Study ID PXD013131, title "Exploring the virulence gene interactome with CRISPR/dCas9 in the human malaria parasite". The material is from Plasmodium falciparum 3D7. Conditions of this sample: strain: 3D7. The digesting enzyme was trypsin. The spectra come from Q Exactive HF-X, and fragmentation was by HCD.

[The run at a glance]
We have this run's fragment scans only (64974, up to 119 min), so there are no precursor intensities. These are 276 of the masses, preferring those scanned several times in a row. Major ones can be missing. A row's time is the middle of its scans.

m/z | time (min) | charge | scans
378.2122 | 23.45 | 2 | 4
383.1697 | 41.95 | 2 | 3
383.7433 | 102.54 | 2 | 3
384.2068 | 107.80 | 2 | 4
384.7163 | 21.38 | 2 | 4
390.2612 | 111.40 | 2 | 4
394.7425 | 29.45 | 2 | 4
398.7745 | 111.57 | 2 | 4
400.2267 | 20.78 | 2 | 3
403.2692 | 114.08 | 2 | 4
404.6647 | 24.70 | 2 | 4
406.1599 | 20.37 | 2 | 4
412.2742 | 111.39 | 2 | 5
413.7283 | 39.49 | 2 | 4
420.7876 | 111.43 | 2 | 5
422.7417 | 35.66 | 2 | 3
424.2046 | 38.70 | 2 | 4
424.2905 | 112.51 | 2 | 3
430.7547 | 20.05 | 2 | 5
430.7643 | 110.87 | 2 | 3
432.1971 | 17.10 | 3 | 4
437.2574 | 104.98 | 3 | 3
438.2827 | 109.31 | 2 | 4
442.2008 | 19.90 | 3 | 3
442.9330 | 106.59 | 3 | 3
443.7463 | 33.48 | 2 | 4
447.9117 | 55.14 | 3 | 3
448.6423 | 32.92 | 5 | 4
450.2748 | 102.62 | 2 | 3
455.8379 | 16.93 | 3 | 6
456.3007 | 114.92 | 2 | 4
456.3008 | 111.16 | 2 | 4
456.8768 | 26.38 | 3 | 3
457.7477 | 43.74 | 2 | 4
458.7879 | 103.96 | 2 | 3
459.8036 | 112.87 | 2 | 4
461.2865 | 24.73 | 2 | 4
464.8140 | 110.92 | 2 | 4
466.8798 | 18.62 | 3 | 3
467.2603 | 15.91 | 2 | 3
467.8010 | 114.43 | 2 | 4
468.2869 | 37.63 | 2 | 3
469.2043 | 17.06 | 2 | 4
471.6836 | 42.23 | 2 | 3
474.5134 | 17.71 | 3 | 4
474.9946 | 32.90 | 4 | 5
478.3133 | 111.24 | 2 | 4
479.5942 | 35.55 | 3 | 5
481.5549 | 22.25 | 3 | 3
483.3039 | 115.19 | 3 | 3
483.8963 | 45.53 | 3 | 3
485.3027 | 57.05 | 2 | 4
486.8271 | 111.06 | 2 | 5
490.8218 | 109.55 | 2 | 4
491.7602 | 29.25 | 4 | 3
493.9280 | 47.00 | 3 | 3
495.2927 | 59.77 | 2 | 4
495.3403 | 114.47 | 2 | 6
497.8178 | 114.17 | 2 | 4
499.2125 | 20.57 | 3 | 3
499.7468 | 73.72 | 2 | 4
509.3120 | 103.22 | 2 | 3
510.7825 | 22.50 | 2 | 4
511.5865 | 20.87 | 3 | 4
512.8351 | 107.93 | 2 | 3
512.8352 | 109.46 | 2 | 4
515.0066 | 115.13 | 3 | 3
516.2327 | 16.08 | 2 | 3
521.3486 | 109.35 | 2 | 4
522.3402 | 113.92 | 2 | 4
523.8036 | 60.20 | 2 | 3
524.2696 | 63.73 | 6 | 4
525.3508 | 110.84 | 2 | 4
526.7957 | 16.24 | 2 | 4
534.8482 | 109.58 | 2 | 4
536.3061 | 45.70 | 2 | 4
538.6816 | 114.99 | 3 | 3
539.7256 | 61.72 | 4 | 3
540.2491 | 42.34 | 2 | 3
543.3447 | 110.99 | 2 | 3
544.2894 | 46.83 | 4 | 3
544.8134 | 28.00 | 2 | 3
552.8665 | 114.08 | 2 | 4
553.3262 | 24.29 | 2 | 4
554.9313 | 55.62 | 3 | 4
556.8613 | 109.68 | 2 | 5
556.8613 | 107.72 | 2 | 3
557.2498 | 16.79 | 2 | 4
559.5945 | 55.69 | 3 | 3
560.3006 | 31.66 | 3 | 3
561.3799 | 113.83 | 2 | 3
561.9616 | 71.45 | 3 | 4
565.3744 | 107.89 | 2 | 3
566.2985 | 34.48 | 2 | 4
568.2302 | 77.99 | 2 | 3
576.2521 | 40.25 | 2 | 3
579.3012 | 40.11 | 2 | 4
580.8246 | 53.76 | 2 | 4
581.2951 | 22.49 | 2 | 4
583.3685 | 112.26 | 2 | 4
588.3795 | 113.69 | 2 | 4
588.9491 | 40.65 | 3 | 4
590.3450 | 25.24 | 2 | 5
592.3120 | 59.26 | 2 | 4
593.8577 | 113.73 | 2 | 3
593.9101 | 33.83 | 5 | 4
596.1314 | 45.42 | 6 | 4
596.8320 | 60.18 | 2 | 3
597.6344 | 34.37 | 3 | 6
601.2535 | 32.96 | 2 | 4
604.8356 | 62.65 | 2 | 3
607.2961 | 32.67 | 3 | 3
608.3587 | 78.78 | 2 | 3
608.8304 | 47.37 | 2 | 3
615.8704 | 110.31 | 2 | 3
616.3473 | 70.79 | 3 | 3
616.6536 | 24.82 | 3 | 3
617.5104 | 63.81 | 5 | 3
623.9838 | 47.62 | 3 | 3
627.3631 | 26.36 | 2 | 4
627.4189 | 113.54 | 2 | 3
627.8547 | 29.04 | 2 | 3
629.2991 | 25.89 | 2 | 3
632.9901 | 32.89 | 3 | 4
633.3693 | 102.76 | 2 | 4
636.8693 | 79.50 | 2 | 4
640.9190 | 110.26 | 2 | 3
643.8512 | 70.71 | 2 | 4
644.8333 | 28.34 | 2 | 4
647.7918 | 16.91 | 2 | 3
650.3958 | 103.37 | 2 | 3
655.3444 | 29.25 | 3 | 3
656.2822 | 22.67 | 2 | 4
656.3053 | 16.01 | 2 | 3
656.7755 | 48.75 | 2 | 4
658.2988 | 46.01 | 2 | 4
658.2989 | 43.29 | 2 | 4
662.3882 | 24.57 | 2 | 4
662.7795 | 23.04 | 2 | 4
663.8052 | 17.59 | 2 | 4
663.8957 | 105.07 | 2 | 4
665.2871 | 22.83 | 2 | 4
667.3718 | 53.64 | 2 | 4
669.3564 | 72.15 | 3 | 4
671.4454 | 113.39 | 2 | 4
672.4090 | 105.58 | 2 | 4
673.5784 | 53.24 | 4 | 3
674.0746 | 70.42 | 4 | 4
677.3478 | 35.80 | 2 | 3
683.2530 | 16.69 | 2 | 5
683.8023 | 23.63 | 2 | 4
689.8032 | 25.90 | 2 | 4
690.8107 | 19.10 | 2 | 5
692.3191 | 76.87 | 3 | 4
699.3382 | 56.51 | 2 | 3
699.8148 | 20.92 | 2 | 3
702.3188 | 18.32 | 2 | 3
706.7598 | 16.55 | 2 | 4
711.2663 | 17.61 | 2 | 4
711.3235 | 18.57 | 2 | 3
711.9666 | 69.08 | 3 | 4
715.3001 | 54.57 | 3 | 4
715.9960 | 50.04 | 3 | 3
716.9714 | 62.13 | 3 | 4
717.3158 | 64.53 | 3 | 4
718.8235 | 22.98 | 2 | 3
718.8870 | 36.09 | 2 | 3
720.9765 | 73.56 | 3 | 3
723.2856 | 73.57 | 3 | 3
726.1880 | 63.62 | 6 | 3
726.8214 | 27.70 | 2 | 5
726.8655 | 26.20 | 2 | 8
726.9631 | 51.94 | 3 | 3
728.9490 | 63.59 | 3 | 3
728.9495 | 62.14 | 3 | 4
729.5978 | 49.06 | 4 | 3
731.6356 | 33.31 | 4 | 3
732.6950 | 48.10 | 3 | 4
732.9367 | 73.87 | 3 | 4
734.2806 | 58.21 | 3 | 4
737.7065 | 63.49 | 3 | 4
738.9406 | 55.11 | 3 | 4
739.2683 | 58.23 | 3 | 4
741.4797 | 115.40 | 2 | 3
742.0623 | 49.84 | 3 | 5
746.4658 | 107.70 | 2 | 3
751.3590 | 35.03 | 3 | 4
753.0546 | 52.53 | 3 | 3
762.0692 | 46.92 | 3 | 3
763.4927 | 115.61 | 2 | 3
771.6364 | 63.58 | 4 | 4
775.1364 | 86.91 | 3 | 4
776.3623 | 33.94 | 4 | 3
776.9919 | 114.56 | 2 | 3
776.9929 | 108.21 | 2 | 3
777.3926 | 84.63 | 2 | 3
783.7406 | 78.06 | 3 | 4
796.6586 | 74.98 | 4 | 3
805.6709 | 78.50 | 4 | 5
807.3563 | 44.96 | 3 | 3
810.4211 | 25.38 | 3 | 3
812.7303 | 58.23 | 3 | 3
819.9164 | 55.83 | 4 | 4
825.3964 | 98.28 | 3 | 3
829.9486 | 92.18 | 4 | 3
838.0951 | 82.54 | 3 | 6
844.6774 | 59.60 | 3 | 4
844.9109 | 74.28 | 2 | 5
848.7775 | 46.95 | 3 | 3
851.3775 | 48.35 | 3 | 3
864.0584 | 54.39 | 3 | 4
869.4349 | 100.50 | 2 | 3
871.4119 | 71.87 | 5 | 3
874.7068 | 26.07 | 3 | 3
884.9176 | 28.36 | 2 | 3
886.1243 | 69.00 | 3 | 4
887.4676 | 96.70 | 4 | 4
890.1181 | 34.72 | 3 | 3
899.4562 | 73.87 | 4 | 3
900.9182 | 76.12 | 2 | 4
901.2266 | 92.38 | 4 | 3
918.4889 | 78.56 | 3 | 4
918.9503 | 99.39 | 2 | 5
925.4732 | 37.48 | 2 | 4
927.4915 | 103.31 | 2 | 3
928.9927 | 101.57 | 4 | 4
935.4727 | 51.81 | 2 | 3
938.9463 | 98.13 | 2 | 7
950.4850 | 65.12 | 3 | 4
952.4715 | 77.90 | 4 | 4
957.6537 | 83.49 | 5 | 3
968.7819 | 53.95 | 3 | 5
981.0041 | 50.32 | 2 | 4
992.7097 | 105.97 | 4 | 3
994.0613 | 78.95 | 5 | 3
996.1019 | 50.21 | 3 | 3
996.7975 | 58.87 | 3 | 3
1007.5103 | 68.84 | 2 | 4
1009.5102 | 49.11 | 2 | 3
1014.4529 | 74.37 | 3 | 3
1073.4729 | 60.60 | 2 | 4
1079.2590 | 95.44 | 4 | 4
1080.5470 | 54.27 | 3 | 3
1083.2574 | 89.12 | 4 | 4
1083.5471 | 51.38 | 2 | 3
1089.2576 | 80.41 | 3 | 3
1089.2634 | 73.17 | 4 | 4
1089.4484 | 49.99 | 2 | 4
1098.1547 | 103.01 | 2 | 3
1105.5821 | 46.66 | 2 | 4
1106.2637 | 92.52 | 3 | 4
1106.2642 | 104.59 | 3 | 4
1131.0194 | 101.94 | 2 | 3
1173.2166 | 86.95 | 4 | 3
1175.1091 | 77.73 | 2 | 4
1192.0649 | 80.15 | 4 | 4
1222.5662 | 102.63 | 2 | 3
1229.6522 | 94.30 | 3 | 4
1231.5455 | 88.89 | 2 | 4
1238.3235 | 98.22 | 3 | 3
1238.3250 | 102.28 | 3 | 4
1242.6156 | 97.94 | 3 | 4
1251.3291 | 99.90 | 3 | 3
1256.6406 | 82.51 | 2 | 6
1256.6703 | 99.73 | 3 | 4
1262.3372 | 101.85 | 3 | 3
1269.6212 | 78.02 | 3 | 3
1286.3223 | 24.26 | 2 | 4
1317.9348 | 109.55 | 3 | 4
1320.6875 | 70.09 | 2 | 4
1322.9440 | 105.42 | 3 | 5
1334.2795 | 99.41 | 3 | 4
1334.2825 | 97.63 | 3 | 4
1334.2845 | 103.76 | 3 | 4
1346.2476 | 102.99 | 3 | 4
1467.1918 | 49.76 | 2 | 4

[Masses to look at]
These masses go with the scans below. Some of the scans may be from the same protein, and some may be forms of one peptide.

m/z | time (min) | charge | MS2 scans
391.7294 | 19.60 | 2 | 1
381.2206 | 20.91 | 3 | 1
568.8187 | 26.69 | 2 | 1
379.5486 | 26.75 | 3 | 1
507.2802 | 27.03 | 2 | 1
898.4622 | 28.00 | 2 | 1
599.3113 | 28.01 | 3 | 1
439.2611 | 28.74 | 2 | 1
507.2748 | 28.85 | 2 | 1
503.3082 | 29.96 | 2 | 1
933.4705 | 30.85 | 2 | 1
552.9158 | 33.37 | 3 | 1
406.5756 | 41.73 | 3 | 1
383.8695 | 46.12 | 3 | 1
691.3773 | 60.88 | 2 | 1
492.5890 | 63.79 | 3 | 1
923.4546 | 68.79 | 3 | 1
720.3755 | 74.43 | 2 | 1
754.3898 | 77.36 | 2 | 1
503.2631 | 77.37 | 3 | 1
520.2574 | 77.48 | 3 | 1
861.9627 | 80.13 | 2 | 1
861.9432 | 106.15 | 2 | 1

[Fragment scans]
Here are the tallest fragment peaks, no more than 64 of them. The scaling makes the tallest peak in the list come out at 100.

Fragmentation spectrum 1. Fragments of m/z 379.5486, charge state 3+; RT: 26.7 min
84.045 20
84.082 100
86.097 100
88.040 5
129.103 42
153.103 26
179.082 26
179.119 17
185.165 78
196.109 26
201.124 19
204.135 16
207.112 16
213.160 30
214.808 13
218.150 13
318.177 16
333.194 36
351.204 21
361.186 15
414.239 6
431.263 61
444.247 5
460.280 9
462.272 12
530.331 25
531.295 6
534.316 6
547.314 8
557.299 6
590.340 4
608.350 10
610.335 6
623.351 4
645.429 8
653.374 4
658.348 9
Peptide call: KAYVQSIEAK (prob. 0.90)
Labelled peaks: {"y2+": 218.15, "y4+": 460.28, "y5+": 547.31, "b4+": 462.27, "b5+": 590.34, "y1-H2O+": 129.10, "y2-NH3+": 201.12, "y6-NH3+": 658.35, "Imm-E-H2O": 84.05, "Imm-K-NH3": 84.08, "Imm-L/I": 86.10}

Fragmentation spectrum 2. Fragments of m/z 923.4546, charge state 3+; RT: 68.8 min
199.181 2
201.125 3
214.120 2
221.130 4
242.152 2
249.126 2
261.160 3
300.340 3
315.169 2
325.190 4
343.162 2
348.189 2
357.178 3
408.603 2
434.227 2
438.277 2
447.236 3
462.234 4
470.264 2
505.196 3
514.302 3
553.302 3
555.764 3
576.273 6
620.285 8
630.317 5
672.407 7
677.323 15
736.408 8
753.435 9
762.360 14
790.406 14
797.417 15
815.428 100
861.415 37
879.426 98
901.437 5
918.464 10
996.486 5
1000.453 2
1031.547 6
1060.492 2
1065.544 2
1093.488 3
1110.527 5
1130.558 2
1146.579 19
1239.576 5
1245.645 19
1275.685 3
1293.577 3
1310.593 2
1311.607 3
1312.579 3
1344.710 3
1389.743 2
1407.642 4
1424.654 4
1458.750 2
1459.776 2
Peptide call: LPNLDNTNNNEANVVDIQLTNNSNK (prob. 0.99)
Labelled peaks: {"y2+": 261.16, "y3+": 348.19, "y4+": 462.23, "y5+": 576.27, "y6+": 677.32, "y7+": 790.41, "y8+": 918.46, "y9+": 1031.55, "y10+": 1146.58, "y11+": 1245.65, "y12+": 1344.71, "y13+": 1458.75, "b3+": 325.19, "b4+": 438.28, "b5+": 553.30, "b9+": 996.49, "b10+": 1110.53, "b11+": 1239.58, "b12+": 1310.59, "b13+": 1424.65, "y8-NH3+": 901.44, "b10-NH3+": 1093.49, "b12-NH3+": 1293.58, "NLD internal": 343.16, "DIQ internal": 357.18, "DIQL internal": 470.26, "b12+ iso1": 1311.61}

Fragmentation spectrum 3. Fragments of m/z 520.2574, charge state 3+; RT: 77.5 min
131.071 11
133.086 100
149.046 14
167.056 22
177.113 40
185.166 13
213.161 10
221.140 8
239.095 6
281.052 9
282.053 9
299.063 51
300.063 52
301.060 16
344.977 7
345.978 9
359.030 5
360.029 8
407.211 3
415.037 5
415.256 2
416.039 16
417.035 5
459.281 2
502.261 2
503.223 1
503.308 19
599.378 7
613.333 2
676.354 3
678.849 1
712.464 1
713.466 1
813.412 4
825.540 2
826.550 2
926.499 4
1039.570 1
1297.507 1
Peptide call: DSMWILHDLETAK (prob. 0.90)
Labelled peaks: {"y6+": 676.35, "y7+": 813.41, "y7++": 407.21, "y8+": 926.50, "y9+": 1039.57, "y10++": 613.33, "y11++": 678.85}

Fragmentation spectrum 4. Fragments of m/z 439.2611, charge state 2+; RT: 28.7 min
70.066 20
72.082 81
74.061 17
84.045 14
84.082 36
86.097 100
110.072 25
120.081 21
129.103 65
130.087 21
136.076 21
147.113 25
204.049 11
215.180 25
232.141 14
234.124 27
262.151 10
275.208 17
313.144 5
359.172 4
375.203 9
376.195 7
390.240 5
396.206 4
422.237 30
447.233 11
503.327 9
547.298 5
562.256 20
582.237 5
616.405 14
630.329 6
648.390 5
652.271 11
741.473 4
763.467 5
Peptide call: NFLIDKK (prob. 0.95)
Labelled peaks: {"y1+": 147.11, "y2+": 275.21, "y3+": 390.24, "y5+": 616.41, "y6+": 763.47, "b3+": 375.20, "y1-H2O+": 129.10, "y1-NH3+": 130.09, "a2+": 234.12, "Imm-K-NH3": 84.08, "Imm-L/I": 86.10, "Imm-F": 120.08}

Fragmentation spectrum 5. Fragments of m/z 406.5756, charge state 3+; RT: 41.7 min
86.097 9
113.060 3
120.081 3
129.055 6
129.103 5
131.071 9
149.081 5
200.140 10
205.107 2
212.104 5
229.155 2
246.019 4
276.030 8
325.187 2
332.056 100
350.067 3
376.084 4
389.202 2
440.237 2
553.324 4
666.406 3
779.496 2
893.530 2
Peptide call: NIPNIIIHQR (prob. 0.98)
Labelled peaks: {"y3+": 440.24, "y4+": 553.32, "y5+": 666.41, "y6+": 779.50, "y7+": 893.53, "b3+": 325.19, "a2+": 200.14, "Imm-L/I": 86.10}

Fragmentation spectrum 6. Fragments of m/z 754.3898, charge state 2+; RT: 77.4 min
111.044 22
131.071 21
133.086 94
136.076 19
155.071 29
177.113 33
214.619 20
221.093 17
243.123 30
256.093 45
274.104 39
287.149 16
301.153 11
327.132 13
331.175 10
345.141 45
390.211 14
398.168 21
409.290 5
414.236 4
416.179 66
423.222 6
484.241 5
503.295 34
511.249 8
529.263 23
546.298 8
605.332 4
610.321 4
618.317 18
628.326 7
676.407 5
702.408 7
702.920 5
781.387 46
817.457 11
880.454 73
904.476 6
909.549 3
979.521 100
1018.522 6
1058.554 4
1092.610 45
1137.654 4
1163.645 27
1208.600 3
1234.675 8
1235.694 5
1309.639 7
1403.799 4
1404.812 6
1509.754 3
Peptide call: DSAAAIVVYDITNR (prob. 0.99)
Labelled peaks: {"y3+": 390.21, "y4+": 503.30, "y5+": 618.32, "y6+": 781.39, "y7+": 880.45, "y8+": 979.52, "y9+": 1092.61, "y10+": 1163.65, "y11+": 1234.68, "b3+": 274.10, "b4+": 345.14, "b5+": 416.18, "b6+": 529.26, "b7+": 628.33, "b3-H2O+": 256.09, "b4-H2O+": 327.13, "b5-H2O+": 398.17, "b6-H2O+": 511.25, "b7-H2O+": 610.32, "SAAA internal": 301.15, "Imm-Y": 136.08}

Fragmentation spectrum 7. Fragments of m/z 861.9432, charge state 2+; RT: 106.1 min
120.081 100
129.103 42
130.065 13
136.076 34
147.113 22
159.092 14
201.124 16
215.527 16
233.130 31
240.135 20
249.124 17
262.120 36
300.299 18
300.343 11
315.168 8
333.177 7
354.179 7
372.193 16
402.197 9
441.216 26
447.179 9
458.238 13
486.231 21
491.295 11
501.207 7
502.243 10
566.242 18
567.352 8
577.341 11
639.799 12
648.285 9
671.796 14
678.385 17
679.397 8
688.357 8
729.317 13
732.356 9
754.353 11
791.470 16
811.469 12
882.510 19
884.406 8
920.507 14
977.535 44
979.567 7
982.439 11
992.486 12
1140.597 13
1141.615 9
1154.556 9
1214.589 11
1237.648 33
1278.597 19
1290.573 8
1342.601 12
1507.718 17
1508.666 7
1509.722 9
Peptide call: (-17.03)-QLFNPYGEITSMIVK (prob. 0.99)
Labelled peaks: {"y1+": 147.11, "y5+": 577.34, "y6+": 678.39, "y7+": 791.47, "y8+": 920.51, "y9+": 977.54, "y10+": 1140.60, "y11+": 1237.65, "b3+": 372.19, "b4+": 486.23, "y1-H2O+": 129.10, "b3-H2O+": 354.18, "b6-NH3+": 729.32, "a4+": 458.24, "Imm-F": 120.08, "Imm-Y": 136.08}

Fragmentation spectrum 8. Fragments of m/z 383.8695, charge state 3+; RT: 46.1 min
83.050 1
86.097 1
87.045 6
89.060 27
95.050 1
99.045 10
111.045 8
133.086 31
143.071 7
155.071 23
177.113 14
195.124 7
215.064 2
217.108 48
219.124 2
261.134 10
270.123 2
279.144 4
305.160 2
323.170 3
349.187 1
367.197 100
Peptide call: unassigned

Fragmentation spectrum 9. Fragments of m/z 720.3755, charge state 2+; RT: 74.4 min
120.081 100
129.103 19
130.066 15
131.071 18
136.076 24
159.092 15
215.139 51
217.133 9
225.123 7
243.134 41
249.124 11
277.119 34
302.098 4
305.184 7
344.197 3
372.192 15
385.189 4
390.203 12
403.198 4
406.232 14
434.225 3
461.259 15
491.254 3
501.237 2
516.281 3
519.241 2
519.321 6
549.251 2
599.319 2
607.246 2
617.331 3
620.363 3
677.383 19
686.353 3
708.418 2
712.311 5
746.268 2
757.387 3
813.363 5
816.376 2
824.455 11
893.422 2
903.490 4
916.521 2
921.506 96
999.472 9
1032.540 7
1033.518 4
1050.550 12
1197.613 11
Peptide call: ELFEPFGTITSAK (prob. 0.99)
Labelled peaks: {"y3+": 305.18, "y4+": 406.23, "y5+": 519.32, "y6+": 620.36, "y7+": 677.38, "y8+": 824.46, "y9+": 921.51, "y9++": 461.26, "y10+": 1050.55, "y11+": 1197.61, "y11++": 599.32, "b2+": 243.13, "b3+": 390.20, "b4+": 519.24, "y1-H2O+": 129.10, "y9-H2O+": 903.49, "y10-H2O+": 1032.54, "y10-NH3+": 1033.52, "b2-H2O+": 225.12, "b3-H2O+": 372.19, "b4-H2O+": 501.24, "a2+": 215.14, "a4+": 491.25, "FE-CO internal": 249.12, "FE internal": 277.12, "PFGT internal": 403.20, "PFGTI internal": 516.28, "PFGTIT internal": 617.33, "Imm-F": 120.08}

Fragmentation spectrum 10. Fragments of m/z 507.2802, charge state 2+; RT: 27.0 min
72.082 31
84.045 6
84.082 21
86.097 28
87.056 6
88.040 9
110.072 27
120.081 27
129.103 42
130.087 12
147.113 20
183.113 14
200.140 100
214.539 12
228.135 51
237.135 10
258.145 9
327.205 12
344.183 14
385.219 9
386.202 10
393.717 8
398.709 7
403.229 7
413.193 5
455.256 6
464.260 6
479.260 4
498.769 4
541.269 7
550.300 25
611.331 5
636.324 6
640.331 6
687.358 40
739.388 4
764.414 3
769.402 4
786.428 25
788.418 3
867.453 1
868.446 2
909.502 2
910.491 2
Peptide call: NLVHFQQK (prob. 0.99)
Labelled peaks: {"y1+": 147.11, "y3+": 403.23, "y4+": 550.30, "y5+": 687.36, "y5++": 344.18, "y6+": 786.43, "y6++": 393.72, "b2+": 228.14, "b3+": 327.21, "b4+": 464.26, "b5+": 611.33, "b6+": 739.39, "b7+": 867.45, "y1-H2O+": 129.10, "y1-NH3+": 130.09, "y2-NH3+": 258.15, "y3-H2O+": 385.22, "y3-NH3+": 386.20, "y6-NH3+": 769.40, "a1+": 87.06, "a2+": 200.14, "parent-NH3++": 498.77, "VH internal": 237.14, "HFQ internal": 413.19, "Imm-V": 72.08, "Imm-Q-NH3": 84.05, "Imm-K-NH3": 84.08, "Imm-L/I": 86.10, "Imm-H": 110.07, "Imm-F": 120.08}

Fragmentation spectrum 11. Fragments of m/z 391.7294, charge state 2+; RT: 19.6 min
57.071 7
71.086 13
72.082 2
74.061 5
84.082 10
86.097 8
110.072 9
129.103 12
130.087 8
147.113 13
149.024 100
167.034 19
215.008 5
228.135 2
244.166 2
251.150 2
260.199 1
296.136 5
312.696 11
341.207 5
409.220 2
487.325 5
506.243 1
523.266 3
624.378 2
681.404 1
Peptide call: TGHLNIK (prob. 0.99)
Labelled peaks: {"y1+": 147.11, "y2+": 260.20, "y4+": 487.33, "y4++": 244.17, "y5+": 624.38, "y5++": 312.70, "y6+": 681.40, "y6++": 341.21, "b3+": 296.14, "b4+": 409.22, "b5+": 523.27, "y1-H2O+": 129.10, "y1-NH3+": 130.09, "b5-NH3+": 506.24, "a1+": 74.06, "Imm-K-NH3": 84.08, "Imm-L/I": 86.10, "Imm-H": 110.07}

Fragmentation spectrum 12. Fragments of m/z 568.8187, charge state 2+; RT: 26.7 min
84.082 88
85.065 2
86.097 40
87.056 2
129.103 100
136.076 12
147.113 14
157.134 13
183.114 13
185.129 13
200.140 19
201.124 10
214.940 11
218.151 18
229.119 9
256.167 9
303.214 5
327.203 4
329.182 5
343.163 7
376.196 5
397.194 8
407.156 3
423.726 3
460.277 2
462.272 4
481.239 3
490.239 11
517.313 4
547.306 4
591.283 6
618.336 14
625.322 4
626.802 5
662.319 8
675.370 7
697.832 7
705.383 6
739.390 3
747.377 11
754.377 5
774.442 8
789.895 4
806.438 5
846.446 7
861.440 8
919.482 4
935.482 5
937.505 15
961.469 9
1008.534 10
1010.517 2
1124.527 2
Same neutral mass as scan 1, at another charge and at about the same time. The peaks in common include that scan's b4+, y2+, y4+ and y5+.
Peptide call: KAYVQSIEAK (prob. 0.99)
Labelled peaks: {"y1+": 147.11, "y2+": 218.15, "y4+": 460.28, "y5+": 547.31, "y6+": 675.37, "y7+": 774.44, "y8+": 937.51, "y9+": 1008.53, "b2+": 200.14, "b4+": 462.27, "b8+": 919.48, "y1-H2O+": 129.10, "y2-NH3+": 201.12, "y3-H2O+": 329.18, "b2-NH3+": 183.11, "Imm-K-NH3": 84.08, "Imm-L/I": 86.10, "Imm-Y": 136.08}
Likely also present: LDNIDAKETSTVDRK, charge 3, m/z 568.96; its peaks: b2+ 229.12, y2+ 303.21, b3+ 343.16, y4+ 517.31, y7+ 806.44, y8+ 935.48

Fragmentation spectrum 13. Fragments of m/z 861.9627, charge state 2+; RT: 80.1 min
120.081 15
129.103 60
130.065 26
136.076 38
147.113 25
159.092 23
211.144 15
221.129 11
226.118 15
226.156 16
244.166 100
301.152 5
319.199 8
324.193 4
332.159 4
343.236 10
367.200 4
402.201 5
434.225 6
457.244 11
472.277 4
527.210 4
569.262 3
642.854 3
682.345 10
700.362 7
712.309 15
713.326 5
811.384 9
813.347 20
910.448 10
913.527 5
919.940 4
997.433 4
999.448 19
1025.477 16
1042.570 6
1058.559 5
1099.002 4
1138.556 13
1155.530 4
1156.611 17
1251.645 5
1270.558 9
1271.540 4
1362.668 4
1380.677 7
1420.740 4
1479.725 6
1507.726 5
Peptide call: (-17.03)-QVLDKDEVDILEVPK (prob. 0.99)
Labelled peaks: {"y1+": 147.11, "y2+": 244.17, "y3+": 343.24, "y4+": 472.28, "y10+": 1156.61, "y11++": 642.85, "y12++": 700.36, "b3+": 324.19, "b6+": 682.35, "b7+": 811.38, "b8+": 910.45, "b9+": 1025.48, "b10+": 1138.56, "b11+": 1251.65, "b12+": 1380.68, "y1-H2O+": 129.10, "y2-H2O+": 226.16, "b12-H2O+": 1362.67}

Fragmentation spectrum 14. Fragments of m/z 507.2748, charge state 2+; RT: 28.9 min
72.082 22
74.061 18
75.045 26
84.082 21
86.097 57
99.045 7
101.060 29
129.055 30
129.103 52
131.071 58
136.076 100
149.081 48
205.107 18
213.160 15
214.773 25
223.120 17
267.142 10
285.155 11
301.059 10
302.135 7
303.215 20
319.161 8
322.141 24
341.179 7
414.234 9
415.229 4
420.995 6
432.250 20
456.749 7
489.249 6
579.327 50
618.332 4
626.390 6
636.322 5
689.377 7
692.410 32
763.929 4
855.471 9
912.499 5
Peptide call: TGYIFEKR (prob. 0.99)
Labelled peaks: {"y2+": 303.22, "y3+": 432.25, "y4+": 579.33, "y5+": 692.41, "y6+": 855.47, "y7+": 912.50, "y7++": 456.75, "b3+": 322.14, "y3-NH3+": 415.23, "a1+": 74.06, "Imm-K-NH3": 84.08, "Imm-L/I": 86.10, "Imm-Y": 136.08}

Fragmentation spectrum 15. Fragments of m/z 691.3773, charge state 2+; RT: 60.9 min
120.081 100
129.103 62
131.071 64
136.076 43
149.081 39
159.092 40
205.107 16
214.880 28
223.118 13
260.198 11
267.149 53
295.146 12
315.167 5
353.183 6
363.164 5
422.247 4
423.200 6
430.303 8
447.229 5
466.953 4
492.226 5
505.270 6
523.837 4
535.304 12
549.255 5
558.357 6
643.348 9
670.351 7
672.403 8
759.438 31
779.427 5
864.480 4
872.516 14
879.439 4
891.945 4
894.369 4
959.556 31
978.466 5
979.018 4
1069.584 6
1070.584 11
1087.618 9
Peptide call: FFQSISNQGLLK (prob. 0.99)
Labelled peaks: {"y2+": 260.20, "y4+": 430.30, "y5+": 558.36, "y6+": 672.40, "y7+": 759.44, "y8+": 872.52, "y9+": 959.56, "y10+": 1087.62, "b2+": 295.15, "b3+": 423.20, "y1-H2O+": 129.10, "y10-H2O+": 1069.58, "y10-NH3+": 1070.58, "y10-H2O++": 535.30, "b4-H2O+": 492.23, "a2+": 267.15, "ISN internal": 315.17, "FQS internal": 363.16, "Imm-F": 120.08}

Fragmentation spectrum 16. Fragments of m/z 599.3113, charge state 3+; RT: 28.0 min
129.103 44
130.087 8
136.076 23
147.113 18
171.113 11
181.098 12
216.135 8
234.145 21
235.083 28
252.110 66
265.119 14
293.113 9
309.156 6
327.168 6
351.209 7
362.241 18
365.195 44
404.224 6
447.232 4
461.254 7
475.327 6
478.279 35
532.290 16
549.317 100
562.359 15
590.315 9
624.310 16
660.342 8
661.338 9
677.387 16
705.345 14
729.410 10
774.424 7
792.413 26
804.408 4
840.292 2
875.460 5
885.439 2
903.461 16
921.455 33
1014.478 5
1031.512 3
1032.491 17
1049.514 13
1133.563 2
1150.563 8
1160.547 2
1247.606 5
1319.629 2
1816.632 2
Peptide call: NHILAPTQEDDSIKSK (prob. 0.99)
Labelled peaks: {"y1+": 147.11, "y2+": 234.15, "y3+": 362.24, "y4+": 475.33, "y5+": 562.36, "y6+": 677.39, "y7+": 792.41, "y8+": 921.46, "y9+": 1049.51, "y10+": 1150.56, "y11+": 1247.61, "y11++": 624.31, "b2+": 252.11, "b3+": 365.20, "b4+": 478.28, "b5+": 549.32, "y1-H2O+": 129.10, "y1-NH3+": 130.09, "y2-H2O+": 216.14, "y9-H2O+": 1031.51, "y9-NH3+": 1032.49, "b2-NH3+": 235.08, "b4-NH3+": 461.25, "b5-NH3+": 532.29, "b7-H2O+": 729.41, "PTQ-H2O internal": 309.16, "PTQ internal": 327.17}

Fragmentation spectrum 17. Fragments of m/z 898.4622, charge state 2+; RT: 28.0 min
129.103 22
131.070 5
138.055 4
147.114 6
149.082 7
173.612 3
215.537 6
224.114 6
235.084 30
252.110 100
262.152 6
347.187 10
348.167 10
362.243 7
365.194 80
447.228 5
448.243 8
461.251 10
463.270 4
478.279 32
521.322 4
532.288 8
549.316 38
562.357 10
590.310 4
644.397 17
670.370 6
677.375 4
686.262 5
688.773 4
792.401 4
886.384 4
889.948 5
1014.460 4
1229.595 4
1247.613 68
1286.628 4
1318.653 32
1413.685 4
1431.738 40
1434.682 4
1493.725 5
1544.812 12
Same neutral mass as scan 16, at another charge and at about the same time. The peaks in common include that scan's b2+, b3+, b4+, b5+, y1+, y3+, y5+ and y11+.
Peptide call: NHILAPTQEDDSIKSK (prob. 0.99)
Labelled peaks: {"y1+": 147.11, "y3+": 362.24, "y5+": 562.36, "y11+": 1247.61, "y12+": 1318.65, "y13+": 1431.74, "y14+": 1544.81, "b2+": 252.11, "b3+": 365.19, "b4+": 478.28, "b5+": 549.32, "b13+": 1434.68, "y1-H2O+": 129.10, "y11-H2O+": 1229.60, "b2-NH3+": 235.08, "b3-H2O+": 347.19, "b3-NH3+": 348.17, "b4-NH3+": 461.25, "b5-NH3+": 532.29, "a2+": 224.11, "a5+": 521.32, "parent-NH3++": 889.95, "PTQEDD internal": 686.26}

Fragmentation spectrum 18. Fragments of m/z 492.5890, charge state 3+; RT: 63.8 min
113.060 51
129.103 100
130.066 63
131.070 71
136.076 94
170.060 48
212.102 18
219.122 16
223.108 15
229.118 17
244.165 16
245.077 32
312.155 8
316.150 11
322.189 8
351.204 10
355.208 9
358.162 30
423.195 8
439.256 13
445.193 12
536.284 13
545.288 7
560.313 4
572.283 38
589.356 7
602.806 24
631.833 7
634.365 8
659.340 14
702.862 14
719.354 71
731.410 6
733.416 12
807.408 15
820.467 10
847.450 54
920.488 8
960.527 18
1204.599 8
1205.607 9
Peptide call: ASLDEIKFSYFR (prob. 0.99)
Labelled peaks: {"y2+": 322.19, "y4+": 572.28, "y5+": 719.35, "y6+": 847.45, "y7+": 960.53, "y8++": 545.29, "y9+": 1204.60, "y9++": 602.81, "y10++": 659.34, "y11++": 702.86, "y8-H2O++": 536.28, "a3+": 244.17, "SLD internal": 316.15, "LDE internal": 358.16, "SLDE internal": 445.19, "Imm-Y": 136.08, "y9+ iso1": 1205.61}

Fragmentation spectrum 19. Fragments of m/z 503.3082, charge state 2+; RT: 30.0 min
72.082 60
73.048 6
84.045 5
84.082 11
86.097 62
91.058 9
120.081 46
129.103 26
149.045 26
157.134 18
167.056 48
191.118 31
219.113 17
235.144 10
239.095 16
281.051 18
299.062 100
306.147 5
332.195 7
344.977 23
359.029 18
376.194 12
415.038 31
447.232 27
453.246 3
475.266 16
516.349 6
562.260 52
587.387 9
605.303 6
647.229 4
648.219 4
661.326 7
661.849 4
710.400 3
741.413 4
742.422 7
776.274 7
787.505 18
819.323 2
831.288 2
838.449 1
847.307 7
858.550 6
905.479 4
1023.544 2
Peptide call: FASLALQKK (prob. 0.99)
Labelled peaks: {"y4+": 516.35, "y5+": 587.39, "y7+": 787.51, "y8+": 858.55, "b2+": 219.11, "b3+": 306.15, "y1-H2O+": 129.10, "a2+": 191.12, "Imm-Q-NH3": 84.05, "Imm-K-NH3": 84.08, "Imm-L/I": 86.10, "Imm-F": 120.08}

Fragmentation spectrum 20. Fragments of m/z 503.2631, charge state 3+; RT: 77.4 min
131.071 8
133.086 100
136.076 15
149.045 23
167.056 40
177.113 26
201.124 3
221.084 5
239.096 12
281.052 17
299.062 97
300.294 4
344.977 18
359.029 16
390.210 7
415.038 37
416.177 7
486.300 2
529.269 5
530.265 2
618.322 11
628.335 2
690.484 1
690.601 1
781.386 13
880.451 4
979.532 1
Same neutral mass as scan 6, at another charge and at about the same time. Recurring here: that scan's b5+, b6+, b7+, y3+, y5+, y6+, y7+ and y8+.
Peptide call: DSAAAIVVYDITNR (prob. 0.90)
Labelled peaks: {"y3+": 390.21, "y5+": 618.32, "y6+": 781.39, "y7+": 880.45, "y8+": 979.53, "b5+": 416.18, "b6+": 529.27, "b7+": 628.34, "Imm-Y": 136.08}

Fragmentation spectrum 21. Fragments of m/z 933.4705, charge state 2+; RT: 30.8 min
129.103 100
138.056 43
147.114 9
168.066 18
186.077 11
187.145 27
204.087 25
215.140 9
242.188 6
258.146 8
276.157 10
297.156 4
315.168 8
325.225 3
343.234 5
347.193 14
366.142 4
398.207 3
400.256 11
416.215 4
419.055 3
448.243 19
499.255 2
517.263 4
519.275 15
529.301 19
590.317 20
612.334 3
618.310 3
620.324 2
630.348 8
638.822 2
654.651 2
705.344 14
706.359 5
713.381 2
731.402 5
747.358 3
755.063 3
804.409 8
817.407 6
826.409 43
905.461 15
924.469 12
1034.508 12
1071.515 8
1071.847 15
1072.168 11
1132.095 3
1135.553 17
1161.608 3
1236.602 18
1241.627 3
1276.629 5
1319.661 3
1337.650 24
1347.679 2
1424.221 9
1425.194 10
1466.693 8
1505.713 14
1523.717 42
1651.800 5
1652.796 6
Peptide call: TLKGETTTETVDAATAEK (prob. 0.75)
Labelled peaks: {"y1+": 147.11, "y2+": 276.16, "y3+": 347.19, "y4+": 448.24, "y5+": 519.28, "y6+": 590.32, "y7+": 705.34, "y8+": 804.41, "y9+": 905.46, "y10+": 1034.51, "y11+": 1135.55, "y12+": 1236.60, "y13+": 1337.65, "y14+": 1466.69, "y15+": 1523.72, "y16+": 1651.80, "y16++": 826.41, "b2+": 215.14, "b3+": 343.23, "b4+": 400.26, "b5+": 529.30, "b6+": 630.35, "b7+": 731.40, "b11+": 1161.61, "b12+": 1276.63, "b12++": 638.82, "b13+": 1347.68, "y1-H2O+": 129.10, "y2-H2O+": 258.15, "y15-H2O+": 1505.71, "y16-H2O++": 817.41, "b3-H2O+": 325.23, "b6-H2O+": 612.33, "b7-H2O+": 713.38, "a2+": 187.15, "parent-H2O++": 924.47, "LK internal": 242.19, "KGE-H2O internal": 297.16, "KGE internal": 315.17, "KGET internal": 416.22, "y16+ iso1": 1652.80}

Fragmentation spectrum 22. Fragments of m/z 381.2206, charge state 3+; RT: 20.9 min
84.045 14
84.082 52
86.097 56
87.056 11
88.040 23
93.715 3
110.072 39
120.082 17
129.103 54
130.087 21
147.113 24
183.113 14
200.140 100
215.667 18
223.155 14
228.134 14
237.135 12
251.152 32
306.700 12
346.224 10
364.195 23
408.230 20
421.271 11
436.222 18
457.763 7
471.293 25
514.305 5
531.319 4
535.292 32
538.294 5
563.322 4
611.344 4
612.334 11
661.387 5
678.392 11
Compared with scan 10, the neutral mass is about 128.09 Da heavier. Shared peaks include that scan's b2+ and y1+. Moved by the same mass, divided by the ion's charge: scan 10's y3+ to 531.32 (y4+ here), y4+ to 678.39 (y5+ here), y5++ to 408.23 (y6++ here), y6++ to 457.76 (y7++ here).
Peptide call: NLVHFQQKK (prob. 0.99)
Labelled peaks: {"y1+": 147.11, "y4+": 531.32, "y5+": 678.39, "y6++": 408.23, "y7++": 457.76, "y8++": 514.31, "b2+": 228.13, "y1-H2O+": 129.10, "y1-NH3+": 130.09, "a1+": 87.06, "a2+": 200.14, "VH internal": 237.14, "Imm-Q-NH3": 84.05, "Imm-K-NH3": 84.08, "Imm-L/I": 86.10, "Imm-H": 110.07, "Imm-F": 120.08}

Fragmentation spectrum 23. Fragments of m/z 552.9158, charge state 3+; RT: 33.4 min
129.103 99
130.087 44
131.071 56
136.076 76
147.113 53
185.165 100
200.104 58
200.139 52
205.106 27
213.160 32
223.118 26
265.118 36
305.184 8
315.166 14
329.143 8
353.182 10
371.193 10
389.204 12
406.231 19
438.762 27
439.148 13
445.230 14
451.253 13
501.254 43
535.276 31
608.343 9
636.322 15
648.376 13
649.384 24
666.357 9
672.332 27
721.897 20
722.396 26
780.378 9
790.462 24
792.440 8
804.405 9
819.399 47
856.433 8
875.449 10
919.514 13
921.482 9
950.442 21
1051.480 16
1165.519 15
Peptide call: AQEYNTMFHETSAK (prob. 0.99)
Labelled peaks: {"y1+": 147.11, "y3+": 305.18, "y4+": 406.23, "y5+": 535.28, "y6+": 672.33, "y7+": 819.40, "y8+": 950.44, "y9+": 1051.48, "y10+": 1165.52, "b2+": 200.10, "b3+": 329.14, "y1-H2O+": 129.10, "y1-NH3+": 130.09, "y2-H2O+": 200.14, "y4-NH3+": 389.20, "Imm-Y": 136.08}

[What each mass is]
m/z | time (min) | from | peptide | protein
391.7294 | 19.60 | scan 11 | TGHLNIK | Heterochromatin protein 1 (Q8I5K4)
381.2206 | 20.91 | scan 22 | NLVHFQQKK | 60S ribosomal protein L24, putative (Q8IEM3)
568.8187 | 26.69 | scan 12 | KAYVQSIEAK | 60S ribosomal protein L24, putative (Q8IEM3)
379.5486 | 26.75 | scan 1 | KAYVQSIEAK | 60S ribosomal protein L24, putative (Q8IEM3)
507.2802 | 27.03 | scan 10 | NLVHFQQK | 60S ribosomal protein L24, putative (Q8IEM3)
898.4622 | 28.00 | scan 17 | NHILAPTQEDDSIKSK | Heterochromatin protein 1 (Q8I5K4)
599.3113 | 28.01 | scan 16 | NHILAPTQEDDSIKSK | Heterochromatin protein 1 (Q8I5K4)
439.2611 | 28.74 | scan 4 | NFLIDKK | TOG domain-containing protein (A0A5K1K9E8)
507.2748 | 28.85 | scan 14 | TGYIFEKR | Pre-mRNA-processing factor 19 (O77325)
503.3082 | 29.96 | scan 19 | FASLALQKK | 60S ribosomal protein L24, putative (Q8IEM3)
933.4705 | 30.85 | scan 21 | TLKGETTTETVDAATAEK (uncertain) | -
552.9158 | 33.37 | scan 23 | AQEYNTMFHETSAK | Ras-related protein Rab-6 (Q8IHR8)
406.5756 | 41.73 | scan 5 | NIPNIIIHQR | DNA replication licensing factor MCM3 (Q8I3J5)
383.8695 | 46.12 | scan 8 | no label | -
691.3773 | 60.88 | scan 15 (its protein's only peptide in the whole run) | FFQSISNQGLLK | CCR4-NOT transcription complex subunit 1, putative (Q8IIW4) (rests on one peptide)
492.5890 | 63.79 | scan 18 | ASLDEIKFSYFR | DnaJ protein, putative (Q8IHT4)
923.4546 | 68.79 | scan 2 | LPNLDNTNNNEANVVDIQLTNNSNK | Ras-related protein Rab-6 (Q8IHR8)
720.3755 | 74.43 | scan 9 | ELFEPFGTITSAK | Polyadenylate-binding protein (Q8I5H4)
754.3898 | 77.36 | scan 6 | DSAAAIVVYDITNR | Ras-related protein Rab-6 (Q8IHR8)
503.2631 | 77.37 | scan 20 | DSAAAIVVYDITNR | Ras-related protein Rab-6 (Q8IHR8)
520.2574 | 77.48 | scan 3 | DSMWILHDLETAK | Pre-mRNA-processing factor 19 (O77325)
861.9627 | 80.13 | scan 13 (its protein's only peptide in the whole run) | (-17.03)-QVLDKDEVDILEVPK | SWIB/MDM2 domain-containing protein (C0H4E7) (rests on one peptide)
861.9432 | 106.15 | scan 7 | (-17.03)-QLFNPYGEITSMIVK | Polyadenylate-binding protein (Q8I5H4)

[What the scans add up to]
- Scans 1, 10, 12, 19 and 22: 4 peptides of 60S ribosomal protein L24, putative (PF3D7_1309100, Q8IEM3). These scans cover residues 43-51, 101-110 and 133-141 of its 162 residues.
- Scans 2, 6, 20 and 23: 3 peptides of Ras-related protein Rab-6 (PF3D7_1144900, Q8IHR8). These scans cover residues 83-96, 143-156 and 172-196 of its 207 residues.
- Scans 3 and 14: 2 peptides of Pre-mRNA-processing factor 19 (PF3D7_0308600, O77325). These scans cover residues 20-27 and 356-368 of its 532 residues.
- Scans 7 and 9: 2 peptides of Polyadenylate-binding protein (PF3D7_1224300, Q8I5H4). These scans cover residues 211-225 and 468-480 of its 875 residues.
- Scans 11, 16 and 17: 2 peptides of Heterochromatin protein 1 (PF3D7_1220900, Q8I5K4). These scans cover residues 78-93 and 186-192 of its 266 residues.